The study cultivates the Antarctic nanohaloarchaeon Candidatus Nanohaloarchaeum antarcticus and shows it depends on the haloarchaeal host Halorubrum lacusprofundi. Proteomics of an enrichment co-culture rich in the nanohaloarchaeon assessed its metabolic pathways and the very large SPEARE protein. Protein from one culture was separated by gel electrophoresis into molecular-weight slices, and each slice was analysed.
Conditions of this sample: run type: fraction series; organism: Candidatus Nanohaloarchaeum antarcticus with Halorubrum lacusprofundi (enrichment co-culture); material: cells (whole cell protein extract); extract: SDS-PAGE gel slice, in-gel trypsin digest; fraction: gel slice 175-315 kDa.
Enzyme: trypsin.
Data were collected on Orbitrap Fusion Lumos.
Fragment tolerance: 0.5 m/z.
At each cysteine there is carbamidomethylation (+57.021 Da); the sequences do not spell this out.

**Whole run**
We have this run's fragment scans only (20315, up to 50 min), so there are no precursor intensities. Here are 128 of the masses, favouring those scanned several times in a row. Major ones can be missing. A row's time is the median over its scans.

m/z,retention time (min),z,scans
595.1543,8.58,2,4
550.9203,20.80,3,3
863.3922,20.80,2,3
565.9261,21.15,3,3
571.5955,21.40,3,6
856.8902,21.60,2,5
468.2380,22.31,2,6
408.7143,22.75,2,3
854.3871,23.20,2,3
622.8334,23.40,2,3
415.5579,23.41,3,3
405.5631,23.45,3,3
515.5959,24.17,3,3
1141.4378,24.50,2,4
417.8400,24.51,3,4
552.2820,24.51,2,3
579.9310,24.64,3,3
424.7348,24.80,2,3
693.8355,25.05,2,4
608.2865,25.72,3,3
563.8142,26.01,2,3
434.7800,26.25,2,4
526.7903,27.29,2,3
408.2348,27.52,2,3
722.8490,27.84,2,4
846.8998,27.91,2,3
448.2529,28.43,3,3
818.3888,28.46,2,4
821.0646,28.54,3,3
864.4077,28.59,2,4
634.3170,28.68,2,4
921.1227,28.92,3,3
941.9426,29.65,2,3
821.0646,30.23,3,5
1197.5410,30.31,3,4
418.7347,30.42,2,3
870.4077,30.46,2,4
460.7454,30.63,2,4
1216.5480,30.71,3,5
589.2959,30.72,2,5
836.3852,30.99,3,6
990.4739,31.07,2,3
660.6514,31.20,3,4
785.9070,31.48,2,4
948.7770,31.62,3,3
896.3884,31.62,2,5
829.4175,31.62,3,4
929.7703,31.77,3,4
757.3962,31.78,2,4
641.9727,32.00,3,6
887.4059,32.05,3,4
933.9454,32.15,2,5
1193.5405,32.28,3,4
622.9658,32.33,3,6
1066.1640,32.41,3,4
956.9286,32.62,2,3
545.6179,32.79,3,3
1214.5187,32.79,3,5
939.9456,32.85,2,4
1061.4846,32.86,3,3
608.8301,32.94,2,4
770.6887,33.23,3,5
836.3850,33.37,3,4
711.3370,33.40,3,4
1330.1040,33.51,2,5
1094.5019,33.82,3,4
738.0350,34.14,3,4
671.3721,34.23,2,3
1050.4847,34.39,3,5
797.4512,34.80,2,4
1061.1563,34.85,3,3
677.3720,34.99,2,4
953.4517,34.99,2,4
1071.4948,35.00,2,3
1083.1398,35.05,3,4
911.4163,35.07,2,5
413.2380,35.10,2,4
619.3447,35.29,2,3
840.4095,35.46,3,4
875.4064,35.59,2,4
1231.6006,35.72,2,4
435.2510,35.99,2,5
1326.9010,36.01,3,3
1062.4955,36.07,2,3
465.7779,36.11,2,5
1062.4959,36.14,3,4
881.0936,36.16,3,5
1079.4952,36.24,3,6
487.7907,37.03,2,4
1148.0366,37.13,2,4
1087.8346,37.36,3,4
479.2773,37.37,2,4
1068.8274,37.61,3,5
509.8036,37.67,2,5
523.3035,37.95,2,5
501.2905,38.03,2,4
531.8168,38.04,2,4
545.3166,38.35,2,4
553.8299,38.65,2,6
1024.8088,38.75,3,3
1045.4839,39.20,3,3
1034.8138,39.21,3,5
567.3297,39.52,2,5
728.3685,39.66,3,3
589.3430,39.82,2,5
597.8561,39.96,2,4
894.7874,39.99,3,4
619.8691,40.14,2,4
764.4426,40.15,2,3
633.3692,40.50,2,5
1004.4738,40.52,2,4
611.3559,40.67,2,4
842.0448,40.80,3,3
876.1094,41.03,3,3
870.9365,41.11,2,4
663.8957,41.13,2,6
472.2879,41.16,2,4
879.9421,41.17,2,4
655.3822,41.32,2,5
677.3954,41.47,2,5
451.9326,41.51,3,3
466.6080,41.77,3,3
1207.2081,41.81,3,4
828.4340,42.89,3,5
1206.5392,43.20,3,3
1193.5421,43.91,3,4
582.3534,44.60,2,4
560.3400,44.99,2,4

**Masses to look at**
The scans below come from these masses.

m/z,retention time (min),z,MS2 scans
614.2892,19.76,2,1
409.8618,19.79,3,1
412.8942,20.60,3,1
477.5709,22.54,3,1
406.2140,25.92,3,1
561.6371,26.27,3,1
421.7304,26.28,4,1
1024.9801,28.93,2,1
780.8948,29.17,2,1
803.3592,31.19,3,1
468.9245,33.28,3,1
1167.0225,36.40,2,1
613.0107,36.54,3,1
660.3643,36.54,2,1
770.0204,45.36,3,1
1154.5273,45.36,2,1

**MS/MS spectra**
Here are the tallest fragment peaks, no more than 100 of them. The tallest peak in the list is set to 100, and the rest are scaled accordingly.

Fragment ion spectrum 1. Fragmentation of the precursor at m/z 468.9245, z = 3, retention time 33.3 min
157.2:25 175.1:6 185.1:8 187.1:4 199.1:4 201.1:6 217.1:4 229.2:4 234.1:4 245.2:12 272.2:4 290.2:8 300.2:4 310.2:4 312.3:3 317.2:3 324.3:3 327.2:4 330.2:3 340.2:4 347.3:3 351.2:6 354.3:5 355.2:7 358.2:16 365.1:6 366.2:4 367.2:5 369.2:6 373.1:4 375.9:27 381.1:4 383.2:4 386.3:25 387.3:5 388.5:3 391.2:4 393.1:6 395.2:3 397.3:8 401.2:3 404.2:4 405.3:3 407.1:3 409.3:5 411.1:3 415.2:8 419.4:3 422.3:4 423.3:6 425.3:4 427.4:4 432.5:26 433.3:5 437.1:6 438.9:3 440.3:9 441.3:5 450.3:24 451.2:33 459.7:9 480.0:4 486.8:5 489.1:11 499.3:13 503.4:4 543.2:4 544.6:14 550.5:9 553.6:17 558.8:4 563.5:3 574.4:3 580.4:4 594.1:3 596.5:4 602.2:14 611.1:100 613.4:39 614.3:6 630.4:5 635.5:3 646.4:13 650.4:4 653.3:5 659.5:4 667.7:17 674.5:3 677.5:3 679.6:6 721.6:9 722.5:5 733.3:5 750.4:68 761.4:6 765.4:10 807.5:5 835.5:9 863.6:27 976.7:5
Peak labels: y1 = 175.1, y3 = 386.3, y4 = 499.3, y5 = 613.4, y6 = 750.4, y6++ = 375.9, y7 = 863.6, y7++ = 432.5, y8 = 976.7, y8++ = 489.1, y9++ = 553.6, y10++ = 611.1, y11++ = 667.7, b2 = 185.1, b3 = 300.2, a2 or y1-H2O = 157.2, y3 isotope = 387.3, y5 isotope = 614.3
Interpretation: ALDELLHNLPNR
Estimated probability: 0.99

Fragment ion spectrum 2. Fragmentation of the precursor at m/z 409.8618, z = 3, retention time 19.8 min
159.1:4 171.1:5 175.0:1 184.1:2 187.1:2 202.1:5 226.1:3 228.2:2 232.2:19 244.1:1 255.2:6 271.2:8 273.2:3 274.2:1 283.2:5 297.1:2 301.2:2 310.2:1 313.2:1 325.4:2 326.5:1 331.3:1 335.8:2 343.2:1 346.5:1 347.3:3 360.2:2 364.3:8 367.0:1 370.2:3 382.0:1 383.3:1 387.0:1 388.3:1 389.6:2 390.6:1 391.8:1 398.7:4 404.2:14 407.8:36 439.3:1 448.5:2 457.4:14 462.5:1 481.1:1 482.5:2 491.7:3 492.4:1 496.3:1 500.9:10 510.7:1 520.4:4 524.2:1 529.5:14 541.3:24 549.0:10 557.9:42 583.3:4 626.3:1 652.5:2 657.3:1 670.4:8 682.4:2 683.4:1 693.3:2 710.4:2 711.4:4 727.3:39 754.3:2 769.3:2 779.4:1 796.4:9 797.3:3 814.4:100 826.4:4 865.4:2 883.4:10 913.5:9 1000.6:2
Peak labels: y2 = 232.2, y3 = 347.3, y4 = 404.2, y5 = 541.3, y6 = 670.4, y7 = 727.3, y7++ = 364.3, y8 = 814.4, y8++ = 407.8, y9 = 913.5, y9++ = 457.4, y10++ = 500.9, y11++ = 529.5, y12++ = 557.9, b2 = 171.1, b3 = 228.2, y8-H2O++ = 398.7, y10-H2O++ = 491.7, y11-H2O++ = 520.4, y12-H2O++ = 549.0, y8-H2O or a9 = 796.4
Interpretation: LGGSVSGEHGDGR
Estimated probability: 0.99

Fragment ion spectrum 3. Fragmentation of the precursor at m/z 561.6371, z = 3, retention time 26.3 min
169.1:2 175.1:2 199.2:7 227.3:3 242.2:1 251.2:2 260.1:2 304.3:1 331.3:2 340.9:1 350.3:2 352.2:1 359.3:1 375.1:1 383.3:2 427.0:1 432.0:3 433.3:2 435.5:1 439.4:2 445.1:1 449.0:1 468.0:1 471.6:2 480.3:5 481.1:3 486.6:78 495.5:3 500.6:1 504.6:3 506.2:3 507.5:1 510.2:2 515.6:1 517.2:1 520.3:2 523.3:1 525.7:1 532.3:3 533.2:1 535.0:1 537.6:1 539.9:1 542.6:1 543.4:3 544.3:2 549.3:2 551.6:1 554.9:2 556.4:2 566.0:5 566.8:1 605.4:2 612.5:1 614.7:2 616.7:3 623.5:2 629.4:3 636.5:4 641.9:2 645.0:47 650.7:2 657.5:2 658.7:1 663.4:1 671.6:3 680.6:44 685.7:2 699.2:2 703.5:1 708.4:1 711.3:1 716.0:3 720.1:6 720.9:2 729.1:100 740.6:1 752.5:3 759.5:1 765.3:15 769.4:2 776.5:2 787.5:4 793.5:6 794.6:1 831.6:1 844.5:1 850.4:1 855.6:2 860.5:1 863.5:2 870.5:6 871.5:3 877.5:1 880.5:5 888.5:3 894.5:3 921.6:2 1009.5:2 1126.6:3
Peak labels: y1 = 175.1, y9++ = 566.0, y11++ = 645.0, y12++ = 680.6, y13++ = 729.1, y13+++ = 486.6, b2 = 227.3, a2 = 199.2
Interpretation: LIPAGTGLAYHEERR
Estimated probability: 0.98

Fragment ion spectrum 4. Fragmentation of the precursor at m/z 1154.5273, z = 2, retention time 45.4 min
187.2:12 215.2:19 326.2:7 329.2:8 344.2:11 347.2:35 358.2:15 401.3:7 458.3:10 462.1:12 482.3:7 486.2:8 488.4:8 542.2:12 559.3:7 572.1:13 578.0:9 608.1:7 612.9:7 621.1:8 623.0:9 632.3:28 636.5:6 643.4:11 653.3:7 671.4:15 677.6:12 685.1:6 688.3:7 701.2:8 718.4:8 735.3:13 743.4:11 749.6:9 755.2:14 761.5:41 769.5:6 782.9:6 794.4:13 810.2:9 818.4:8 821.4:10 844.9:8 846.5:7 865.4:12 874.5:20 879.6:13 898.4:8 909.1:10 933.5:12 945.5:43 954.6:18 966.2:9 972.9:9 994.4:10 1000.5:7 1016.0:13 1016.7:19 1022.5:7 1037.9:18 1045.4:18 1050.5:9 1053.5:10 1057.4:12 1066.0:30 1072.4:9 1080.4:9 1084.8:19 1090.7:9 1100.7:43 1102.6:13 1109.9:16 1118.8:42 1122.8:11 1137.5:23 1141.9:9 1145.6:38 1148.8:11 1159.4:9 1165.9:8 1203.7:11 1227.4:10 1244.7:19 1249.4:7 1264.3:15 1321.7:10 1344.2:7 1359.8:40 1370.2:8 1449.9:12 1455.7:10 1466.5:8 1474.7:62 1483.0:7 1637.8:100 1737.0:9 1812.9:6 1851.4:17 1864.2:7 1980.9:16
Peak labels: y3 = 347.2, y4 = 462.1, y6 = 632.3, y7 = 761.5, y8 = 874.5, y9 = 945.5, y10 = 1016.7, y12 = 1244.7, y12++ = 623.0, y13 = 1359.8, y14 = 1474.7, y15 = 1637.8, y16 = 1737.0, y18 = 1980.9, b2 = 215.2, b6 = 671.4, y3-H2O = 329.2, y7-H2O = 743.4, b6-H2O = 653.3, a2 = 187.2, a6 = 643.4
Interpretation: DVLEDVYDDVEAAIEGLDGDR
Estimated probability: 0.99

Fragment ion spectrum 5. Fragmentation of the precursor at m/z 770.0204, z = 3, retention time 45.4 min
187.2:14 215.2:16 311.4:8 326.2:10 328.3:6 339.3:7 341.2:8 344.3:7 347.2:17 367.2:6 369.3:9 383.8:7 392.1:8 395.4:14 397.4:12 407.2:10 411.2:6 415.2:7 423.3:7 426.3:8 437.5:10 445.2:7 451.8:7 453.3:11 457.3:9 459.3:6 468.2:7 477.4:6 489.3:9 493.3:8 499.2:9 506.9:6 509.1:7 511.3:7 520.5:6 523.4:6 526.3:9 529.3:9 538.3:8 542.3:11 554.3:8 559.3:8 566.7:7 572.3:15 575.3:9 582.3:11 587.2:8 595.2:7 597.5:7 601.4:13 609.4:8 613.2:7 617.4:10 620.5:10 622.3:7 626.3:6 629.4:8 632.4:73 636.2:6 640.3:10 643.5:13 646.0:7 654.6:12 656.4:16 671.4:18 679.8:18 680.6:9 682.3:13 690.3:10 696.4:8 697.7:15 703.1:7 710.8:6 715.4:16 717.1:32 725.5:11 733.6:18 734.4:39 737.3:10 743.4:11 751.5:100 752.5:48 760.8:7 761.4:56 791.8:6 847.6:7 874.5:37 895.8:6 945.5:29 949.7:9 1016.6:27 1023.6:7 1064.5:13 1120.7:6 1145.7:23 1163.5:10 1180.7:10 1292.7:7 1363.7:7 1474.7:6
Same neutral mass as scan 4, at another charge and at about the same time. Recurring here: scan 4's b6, y3, y6, y7, y8, y9, y10 and y14.
Peak labels: y3 = 347.2, y5 = 575.3, y6 = 632.4, y7 = 761.4, y8 = 874.5, y9 = 945.5, y10 = 1016.6, y11 = 1145.7, y14 = 1474.7, b2 = 215.2, b3 = 328.3, b4 = 457.3, b5 = 572.3, b6 = 671.4, b9 = 1064.5, b10 = 1163.5, b10++ = 582.3, b11 = 1292.7, b12 = 1363.7, b12++ = 682.3, y4-NH3 = 445.2, y7-H2O = 743.4, b5-H2O = 554.3, a2 = 187.2
Interpretation: DVLEDVYDDVEAAIEGLDGDR
Estimated probability: 0.99

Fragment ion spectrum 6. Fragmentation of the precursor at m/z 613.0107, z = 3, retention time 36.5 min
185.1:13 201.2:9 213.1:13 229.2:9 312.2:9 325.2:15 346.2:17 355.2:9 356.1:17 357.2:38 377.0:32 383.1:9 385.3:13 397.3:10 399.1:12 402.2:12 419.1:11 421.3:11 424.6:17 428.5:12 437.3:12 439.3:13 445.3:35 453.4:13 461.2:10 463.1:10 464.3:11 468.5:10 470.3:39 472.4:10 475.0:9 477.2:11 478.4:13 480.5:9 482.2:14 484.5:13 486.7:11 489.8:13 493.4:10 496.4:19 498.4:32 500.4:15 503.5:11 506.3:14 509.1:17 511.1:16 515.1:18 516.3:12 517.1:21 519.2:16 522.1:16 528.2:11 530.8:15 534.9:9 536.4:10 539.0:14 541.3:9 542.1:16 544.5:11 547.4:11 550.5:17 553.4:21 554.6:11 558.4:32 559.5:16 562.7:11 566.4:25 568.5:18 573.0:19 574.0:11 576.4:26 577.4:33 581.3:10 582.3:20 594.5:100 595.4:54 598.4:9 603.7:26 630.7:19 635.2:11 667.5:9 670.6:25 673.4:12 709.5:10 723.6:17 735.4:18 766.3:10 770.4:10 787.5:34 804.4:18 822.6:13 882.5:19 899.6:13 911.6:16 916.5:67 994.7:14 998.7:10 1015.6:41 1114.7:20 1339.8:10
Peak labels: y3 = 346.2, y4 = 445.3, y5 = 558.4, y6 = 673.4, y7 = 787.5, y8 = 916.5, y9 = 1015.6, y10 = 1114.7, y12 = 1339.8, y12++ = 670.6, b2 = 213.1, b4 = 397.3, b5 = 498.4, b8 = 822.6, b9++ = 461.2, y7-NH3 = 770.4, b6-H2O = 577.4, a5 = 470.3, y5 isotope = 559.5
Interpretation: IVIATPQVVENDLVGNR
Estimated probability: 0.99

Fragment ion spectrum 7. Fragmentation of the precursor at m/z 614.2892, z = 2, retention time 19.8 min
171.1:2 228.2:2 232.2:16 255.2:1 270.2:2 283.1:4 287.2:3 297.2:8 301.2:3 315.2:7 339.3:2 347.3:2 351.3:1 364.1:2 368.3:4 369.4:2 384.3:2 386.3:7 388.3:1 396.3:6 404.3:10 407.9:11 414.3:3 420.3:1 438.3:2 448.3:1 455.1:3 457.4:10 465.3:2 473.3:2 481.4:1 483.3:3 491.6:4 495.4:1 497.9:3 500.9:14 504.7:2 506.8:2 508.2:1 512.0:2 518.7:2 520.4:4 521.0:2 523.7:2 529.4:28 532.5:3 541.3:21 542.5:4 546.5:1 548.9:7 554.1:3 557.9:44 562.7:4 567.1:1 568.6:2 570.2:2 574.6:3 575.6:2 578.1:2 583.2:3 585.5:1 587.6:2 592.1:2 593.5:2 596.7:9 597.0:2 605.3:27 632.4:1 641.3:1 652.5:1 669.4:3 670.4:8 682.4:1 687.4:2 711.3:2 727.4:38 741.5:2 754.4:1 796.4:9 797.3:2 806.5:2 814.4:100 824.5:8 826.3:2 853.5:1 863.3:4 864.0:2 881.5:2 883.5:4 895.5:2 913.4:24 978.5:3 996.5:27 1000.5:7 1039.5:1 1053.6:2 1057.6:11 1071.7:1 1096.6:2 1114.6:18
The same neutral mass as scan 2, in a different charge state and at about the same time. Shared peaks include that scan's y7, y8, y8++, y9, y9++, y10++, y11++ and y12++.
Peak labels: y2 = 232.2, y3 = 347.3, y4 = 404.3, y5 = 541.3, y6 = 670.4, y7 = 727.4, y8 = 814.4, y8++ = 407.9, y9 = 913.4, y9++ = 457.4, y10 = 1000.5, y10++ = 500.9, y11 = 1057.6, y11++ = 529.4, y12 = 1114.6, y12++ = 557.9, b2 = 171.1, b3 = 228.2, b4 = 315.2, b5 = 414.3, b8 = 687.4, b9 = 824.5, b11 = 996.5, b4-H2O = 297.2, b5-H2O = 396.3, b6-H2O = 483.3, b8-H2O = 669.4, b11-H2O = 978.5, a4 = 287.2, a6 = 473.3, y8-H2O or a9 = 796.4, prec-H2O++ = 605.3, y5 isotope = 542.5
Interpretation: LGGSVSGEHGDGR
Estimated probability: 0.99

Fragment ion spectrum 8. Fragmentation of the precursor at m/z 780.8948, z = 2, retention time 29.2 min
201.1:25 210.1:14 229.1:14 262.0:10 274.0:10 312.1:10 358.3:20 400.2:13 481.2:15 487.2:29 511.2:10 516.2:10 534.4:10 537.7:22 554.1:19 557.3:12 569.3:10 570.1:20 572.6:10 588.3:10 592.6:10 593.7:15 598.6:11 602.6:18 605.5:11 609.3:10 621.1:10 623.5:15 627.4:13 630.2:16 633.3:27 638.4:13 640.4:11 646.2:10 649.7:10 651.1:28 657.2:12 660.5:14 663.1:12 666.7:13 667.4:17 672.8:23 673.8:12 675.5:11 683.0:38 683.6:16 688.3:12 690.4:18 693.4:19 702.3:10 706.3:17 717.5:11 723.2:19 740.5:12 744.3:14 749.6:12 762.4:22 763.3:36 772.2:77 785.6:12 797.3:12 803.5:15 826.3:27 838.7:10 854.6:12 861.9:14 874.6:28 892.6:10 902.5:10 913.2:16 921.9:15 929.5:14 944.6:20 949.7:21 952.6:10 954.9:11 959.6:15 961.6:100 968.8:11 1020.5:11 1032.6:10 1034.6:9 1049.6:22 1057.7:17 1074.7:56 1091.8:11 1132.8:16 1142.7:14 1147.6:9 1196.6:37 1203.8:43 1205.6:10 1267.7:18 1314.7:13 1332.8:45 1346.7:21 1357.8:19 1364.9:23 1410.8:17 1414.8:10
Peak labels: y5 = 534.4, y6 = 690.4, y7 = 803.5, y8 = 874.6, y9 = 961.6, y10 = 1074.7, y11 = 1203.8, y11++ = 602.6, y12 = 1332.8, b2 = 229.1, b3 = 358.3, b4 = 487.2, b10 = 1142.7, b12 = 1357.8, b13 = 1414.8, y9-NH3 = 944.6, y10-NH3 = 1057.7, y12-H2O = 1314.7, b7-H2O = 740.5, a2 = 201.1, prec-H2O++ = 772.2
Interpretation: DIEEISALRDSQGK
Estimated probability: 0.99

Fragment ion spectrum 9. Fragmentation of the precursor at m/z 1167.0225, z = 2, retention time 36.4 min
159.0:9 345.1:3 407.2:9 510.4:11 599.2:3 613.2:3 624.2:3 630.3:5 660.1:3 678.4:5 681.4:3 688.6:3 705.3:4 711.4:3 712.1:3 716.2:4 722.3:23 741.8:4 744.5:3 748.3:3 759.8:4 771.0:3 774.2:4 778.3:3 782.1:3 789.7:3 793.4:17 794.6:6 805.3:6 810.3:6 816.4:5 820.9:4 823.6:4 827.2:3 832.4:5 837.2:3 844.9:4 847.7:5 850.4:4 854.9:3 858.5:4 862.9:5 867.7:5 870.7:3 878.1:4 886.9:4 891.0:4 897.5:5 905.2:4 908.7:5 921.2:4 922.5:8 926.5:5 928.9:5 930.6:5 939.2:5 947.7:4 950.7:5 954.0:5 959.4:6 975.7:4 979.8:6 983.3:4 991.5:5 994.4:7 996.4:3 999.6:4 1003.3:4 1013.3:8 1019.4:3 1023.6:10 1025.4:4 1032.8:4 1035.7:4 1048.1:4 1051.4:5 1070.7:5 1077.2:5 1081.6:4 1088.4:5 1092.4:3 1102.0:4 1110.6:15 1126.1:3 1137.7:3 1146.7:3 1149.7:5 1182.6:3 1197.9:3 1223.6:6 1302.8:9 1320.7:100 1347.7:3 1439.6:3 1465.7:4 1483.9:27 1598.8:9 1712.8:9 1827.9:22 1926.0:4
Peak labels: y4 = 510.4, y6 = 722.3, y7 = 793.4, y8 = 922.5, y9 = 1023.6, y12 = 1320.7, y13 = 1483.9, y14 = 1598.8, y15 = 1712.8, y16 = 1827.9, b3 = 407.2, b7 = 850.4, y6-NH3 = 705.3, y12-H2O = 1302.8, y13-H2O = 1465.7, b7-H2O = 832.4, b8-NH3 = 996.4, y10 or b9 = 1110.6, immonium W = 159.0, y7 isotope = 794.6
Interpretation: GYWVDNDYPLSTEAPDFTSR
Estimated probability: 0.99

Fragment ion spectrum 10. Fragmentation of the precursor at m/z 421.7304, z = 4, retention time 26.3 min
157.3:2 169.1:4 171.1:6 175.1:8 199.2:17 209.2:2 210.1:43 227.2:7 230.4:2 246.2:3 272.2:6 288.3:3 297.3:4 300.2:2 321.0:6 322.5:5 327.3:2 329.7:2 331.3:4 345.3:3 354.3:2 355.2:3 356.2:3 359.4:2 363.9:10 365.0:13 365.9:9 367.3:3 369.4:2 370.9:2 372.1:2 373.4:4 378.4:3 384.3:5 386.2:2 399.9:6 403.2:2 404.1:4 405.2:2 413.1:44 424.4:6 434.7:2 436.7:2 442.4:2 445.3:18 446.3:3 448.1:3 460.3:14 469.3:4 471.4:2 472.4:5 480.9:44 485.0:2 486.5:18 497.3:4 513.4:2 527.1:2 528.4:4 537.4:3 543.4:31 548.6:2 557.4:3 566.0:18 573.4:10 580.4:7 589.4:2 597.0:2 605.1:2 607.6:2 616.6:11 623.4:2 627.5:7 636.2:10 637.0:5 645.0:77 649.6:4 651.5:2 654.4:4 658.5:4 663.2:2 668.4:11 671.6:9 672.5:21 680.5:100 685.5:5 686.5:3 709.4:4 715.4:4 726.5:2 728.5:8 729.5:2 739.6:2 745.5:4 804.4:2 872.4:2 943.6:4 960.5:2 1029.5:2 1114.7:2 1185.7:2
Peak labels: y1 = 175.1, y2 = 331.3, y3 = 460.3, y4 = 589.4, y5++ = 363.9, y6++ = 445.3, y7 = 960.5, y7++ = 480.9, y8++ = 537.4, y9++ = 566.0, y10++ = 616.6, y11++ = 645.0, y12++ = 680.5, y13+++ = 486.5, b2 = 227.2, y12-H2O++ = 671.6, a2 = 199.2, y11-H2O++ or y11-NH3++ = 636.2
Interpretation: LIPAGTGLAYHEERR as its M+1 isotope
Estimated probability: 0.99

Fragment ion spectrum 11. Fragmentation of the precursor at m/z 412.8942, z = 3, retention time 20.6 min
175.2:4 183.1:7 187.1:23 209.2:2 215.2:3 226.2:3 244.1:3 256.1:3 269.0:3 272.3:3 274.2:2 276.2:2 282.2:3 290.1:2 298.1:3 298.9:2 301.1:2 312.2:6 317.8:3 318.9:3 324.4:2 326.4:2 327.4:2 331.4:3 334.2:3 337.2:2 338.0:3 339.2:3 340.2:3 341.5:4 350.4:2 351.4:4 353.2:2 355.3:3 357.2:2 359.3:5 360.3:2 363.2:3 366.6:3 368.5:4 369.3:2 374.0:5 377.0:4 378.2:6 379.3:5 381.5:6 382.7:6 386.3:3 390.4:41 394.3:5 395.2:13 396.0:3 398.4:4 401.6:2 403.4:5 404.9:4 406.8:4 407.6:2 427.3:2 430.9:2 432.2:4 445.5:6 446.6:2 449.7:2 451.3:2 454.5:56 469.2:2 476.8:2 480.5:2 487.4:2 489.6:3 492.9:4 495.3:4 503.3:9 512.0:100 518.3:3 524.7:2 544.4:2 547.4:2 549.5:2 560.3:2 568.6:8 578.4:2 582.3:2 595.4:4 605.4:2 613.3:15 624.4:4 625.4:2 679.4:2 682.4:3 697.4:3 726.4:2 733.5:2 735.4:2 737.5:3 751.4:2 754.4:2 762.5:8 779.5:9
Peak labels: y1 = 175.2, y3 = 432.2, y4 = 595.4, y5 = 682.4, y6 = 779.5, y6++ = 390.4, y7++ = 454.5, y8++ = 512.0, y9++ = 568.6, b2 = 215.2, y6-NH3 = 762.5, a2 = 187.1
Interpretation: TIDKPSYTRR
Estimated probability: 0.98

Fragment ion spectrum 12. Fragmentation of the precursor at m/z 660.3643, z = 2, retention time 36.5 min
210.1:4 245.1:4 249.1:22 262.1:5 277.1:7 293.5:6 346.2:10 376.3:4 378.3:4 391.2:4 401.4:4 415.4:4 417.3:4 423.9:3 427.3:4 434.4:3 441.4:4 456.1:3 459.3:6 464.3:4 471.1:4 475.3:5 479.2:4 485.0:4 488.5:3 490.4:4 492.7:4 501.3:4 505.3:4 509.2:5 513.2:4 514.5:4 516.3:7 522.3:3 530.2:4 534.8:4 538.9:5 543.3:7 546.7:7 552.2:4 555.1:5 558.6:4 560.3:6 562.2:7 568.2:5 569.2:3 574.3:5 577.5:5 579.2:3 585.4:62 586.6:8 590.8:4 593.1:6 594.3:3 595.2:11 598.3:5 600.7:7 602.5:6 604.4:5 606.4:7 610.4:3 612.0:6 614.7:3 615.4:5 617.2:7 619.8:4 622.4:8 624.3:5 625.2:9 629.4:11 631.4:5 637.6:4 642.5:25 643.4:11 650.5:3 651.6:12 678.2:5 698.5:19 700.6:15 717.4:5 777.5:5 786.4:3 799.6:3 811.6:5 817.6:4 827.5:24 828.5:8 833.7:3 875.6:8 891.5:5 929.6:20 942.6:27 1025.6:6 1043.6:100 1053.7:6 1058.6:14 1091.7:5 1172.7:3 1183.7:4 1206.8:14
Peak labels: y2 = 262.1, y4 = 488.5, y5 = 585.4, y6 = 698.5, y7 = 827.5, y8 = 942.6, y9 = 1043.6, y10 = 1206.8, b2 = 277.1, b3 = 378.3, b5 = 622.4, b9 = 1058.6, y2-NH3 = 245.1, y9-H2O = 1025.6, b4-H2O = 475.3, b6-H2O = 717.4, a2 = 249.1, prec-H2O++ = 651.6, y5 isotope = 586.6, y7 isotope = 828.5
Interpretation: LYTDEIPLLSR
Estimated probability: 0.99

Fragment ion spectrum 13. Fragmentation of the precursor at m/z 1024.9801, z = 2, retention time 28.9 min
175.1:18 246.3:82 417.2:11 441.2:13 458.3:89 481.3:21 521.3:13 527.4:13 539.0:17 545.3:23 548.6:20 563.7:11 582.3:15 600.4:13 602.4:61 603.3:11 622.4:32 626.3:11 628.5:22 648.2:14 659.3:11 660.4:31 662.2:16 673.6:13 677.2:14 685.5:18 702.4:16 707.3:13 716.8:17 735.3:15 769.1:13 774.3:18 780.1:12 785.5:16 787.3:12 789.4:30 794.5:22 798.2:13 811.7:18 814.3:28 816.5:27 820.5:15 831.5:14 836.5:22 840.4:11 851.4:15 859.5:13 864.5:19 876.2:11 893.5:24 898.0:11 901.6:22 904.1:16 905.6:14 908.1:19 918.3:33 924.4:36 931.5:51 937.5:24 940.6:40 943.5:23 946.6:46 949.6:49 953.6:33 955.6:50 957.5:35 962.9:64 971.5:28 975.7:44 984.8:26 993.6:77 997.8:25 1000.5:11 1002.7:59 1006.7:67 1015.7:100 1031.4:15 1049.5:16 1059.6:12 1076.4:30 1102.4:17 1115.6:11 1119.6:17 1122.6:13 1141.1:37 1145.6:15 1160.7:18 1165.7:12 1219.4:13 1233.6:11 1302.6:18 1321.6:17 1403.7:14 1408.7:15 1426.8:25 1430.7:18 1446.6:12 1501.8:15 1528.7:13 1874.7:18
Peak labels: none made
Interpretation: no peptide assigned

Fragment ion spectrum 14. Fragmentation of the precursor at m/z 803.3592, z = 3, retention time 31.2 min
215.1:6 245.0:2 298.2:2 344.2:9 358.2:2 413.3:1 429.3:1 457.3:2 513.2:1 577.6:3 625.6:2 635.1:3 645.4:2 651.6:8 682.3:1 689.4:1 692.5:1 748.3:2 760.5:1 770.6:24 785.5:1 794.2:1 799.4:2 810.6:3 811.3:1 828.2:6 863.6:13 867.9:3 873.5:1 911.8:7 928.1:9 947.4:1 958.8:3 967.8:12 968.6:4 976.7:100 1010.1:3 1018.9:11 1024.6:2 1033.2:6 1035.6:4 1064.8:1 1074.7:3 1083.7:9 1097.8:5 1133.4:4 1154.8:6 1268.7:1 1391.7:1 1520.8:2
Peak labels: y8 = 1024.6, y9++ = 577.6, y10++ = 635.1, y14++ = 828.2, y15++ = 863.6, y16++ = 928.1, y17++ = 976.7, y17+++ = 651.6, y18++ = 1033.2, y19++ = 1097.8, b3 = 344.2, b4 = 457.3, b15++ = 799.4, y13++ or y20+++ = 770.6, y17-H2O++ or y7 = 967.8
Interpretation: VDELPEADGVDDEGREYWTGR
Estimated probability: 0.99

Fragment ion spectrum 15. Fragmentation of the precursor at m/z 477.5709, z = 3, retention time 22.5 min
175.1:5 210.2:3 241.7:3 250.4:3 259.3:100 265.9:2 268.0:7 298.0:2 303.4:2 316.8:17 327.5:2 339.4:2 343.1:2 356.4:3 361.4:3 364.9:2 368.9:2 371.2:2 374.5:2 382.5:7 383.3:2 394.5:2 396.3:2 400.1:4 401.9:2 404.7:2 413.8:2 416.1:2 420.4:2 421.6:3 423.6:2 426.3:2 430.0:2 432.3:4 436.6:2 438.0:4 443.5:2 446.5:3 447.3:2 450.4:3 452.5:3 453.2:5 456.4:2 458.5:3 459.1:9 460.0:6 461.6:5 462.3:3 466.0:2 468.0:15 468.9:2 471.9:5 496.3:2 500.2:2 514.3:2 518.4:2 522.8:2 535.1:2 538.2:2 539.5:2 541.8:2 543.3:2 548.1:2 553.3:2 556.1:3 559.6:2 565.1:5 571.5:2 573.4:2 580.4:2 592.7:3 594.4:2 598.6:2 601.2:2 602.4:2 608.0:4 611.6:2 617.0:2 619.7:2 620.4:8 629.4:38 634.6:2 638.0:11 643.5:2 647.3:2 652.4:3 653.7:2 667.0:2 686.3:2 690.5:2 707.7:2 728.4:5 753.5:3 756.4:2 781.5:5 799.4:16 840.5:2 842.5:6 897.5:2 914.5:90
Peak labels: y1 = 175.1, y4++ = 259.3, y5++ = 316.8, y10++ = 638.0, b7 = 799.4, b8 = 914.5
Interpretation: GVEERLDDARDR
Estimated probability: 0.99

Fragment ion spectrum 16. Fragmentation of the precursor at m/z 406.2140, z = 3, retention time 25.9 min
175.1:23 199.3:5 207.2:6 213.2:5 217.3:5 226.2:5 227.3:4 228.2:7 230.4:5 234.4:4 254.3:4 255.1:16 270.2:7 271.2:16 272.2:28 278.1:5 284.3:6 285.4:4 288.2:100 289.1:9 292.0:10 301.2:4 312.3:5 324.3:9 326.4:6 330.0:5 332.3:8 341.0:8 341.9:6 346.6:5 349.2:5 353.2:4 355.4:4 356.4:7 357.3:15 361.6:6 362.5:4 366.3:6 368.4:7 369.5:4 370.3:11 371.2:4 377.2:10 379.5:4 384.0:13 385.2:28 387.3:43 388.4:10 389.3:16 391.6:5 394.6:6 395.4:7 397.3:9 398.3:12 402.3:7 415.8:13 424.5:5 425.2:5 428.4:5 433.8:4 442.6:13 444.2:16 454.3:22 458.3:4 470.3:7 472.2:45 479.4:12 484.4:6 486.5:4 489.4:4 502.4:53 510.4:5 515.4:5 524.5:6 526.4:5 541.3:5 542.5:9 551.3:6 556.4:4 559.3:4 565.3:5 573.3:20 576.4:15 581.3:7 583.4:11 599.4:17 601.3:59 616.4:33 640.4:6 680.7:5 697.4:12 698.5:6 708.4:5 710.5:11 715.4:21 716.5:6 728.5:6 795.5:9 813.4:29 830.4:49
Peak labels: y1 = 175.1, y2 = 288.2, y3 = 387.3, y4 = 502.4, y5 = 616.4, y9++ = 551.3, b2 = 272.2, b3 = 385.2, b4 = 472.2, b5 = 601.3, b6 = 715.4, b7 = 830.4, b7++ = 415.8, y2-NH3 = 271.2, y3-NH3 = 370.3, y9-H2O++ = 542.5, b2-NH3 = 255.1, b4-H2O = 454.3, a3 = 357.3, y3 isotope = 388.4, b6 isotope = 716.5
Interpretation: DRLSENDVLR
Estimated probability: 0.99

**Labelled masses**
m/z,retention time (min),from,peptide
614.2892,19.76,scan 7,LGGSVSGEHGDGR
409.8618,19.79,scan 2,LGGSVSGEHGDGR
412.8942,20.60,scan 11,TIDKPSYTRR
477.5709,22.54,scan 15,GVEERLDDARDR
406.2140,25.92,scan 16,DRLSENDVLR
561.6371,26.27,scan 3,LIPAGTGLAYHEERR
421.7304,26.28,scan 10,LIPAGTGLAYHEERR as its M+1 isotope
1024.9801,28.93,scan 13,no label
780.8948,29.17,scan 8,DIEEISALRDSQGK
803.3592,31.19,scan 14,VDELPEADGVDDEGREYWTGR
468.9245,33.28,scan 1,ALDELLHNLPNR
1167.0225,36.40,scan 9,GYWVDNDYPLSTEAPDFTSR
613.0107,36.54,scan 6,IVIATPQVVENDLVGNR
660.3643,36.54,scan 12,LYTDEIPLLSR
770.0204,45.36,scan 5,DVLEDVYDDVEAAIEGLDGDR
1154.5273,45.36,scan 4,DVLEDVYDDVEAAIEGLDGDR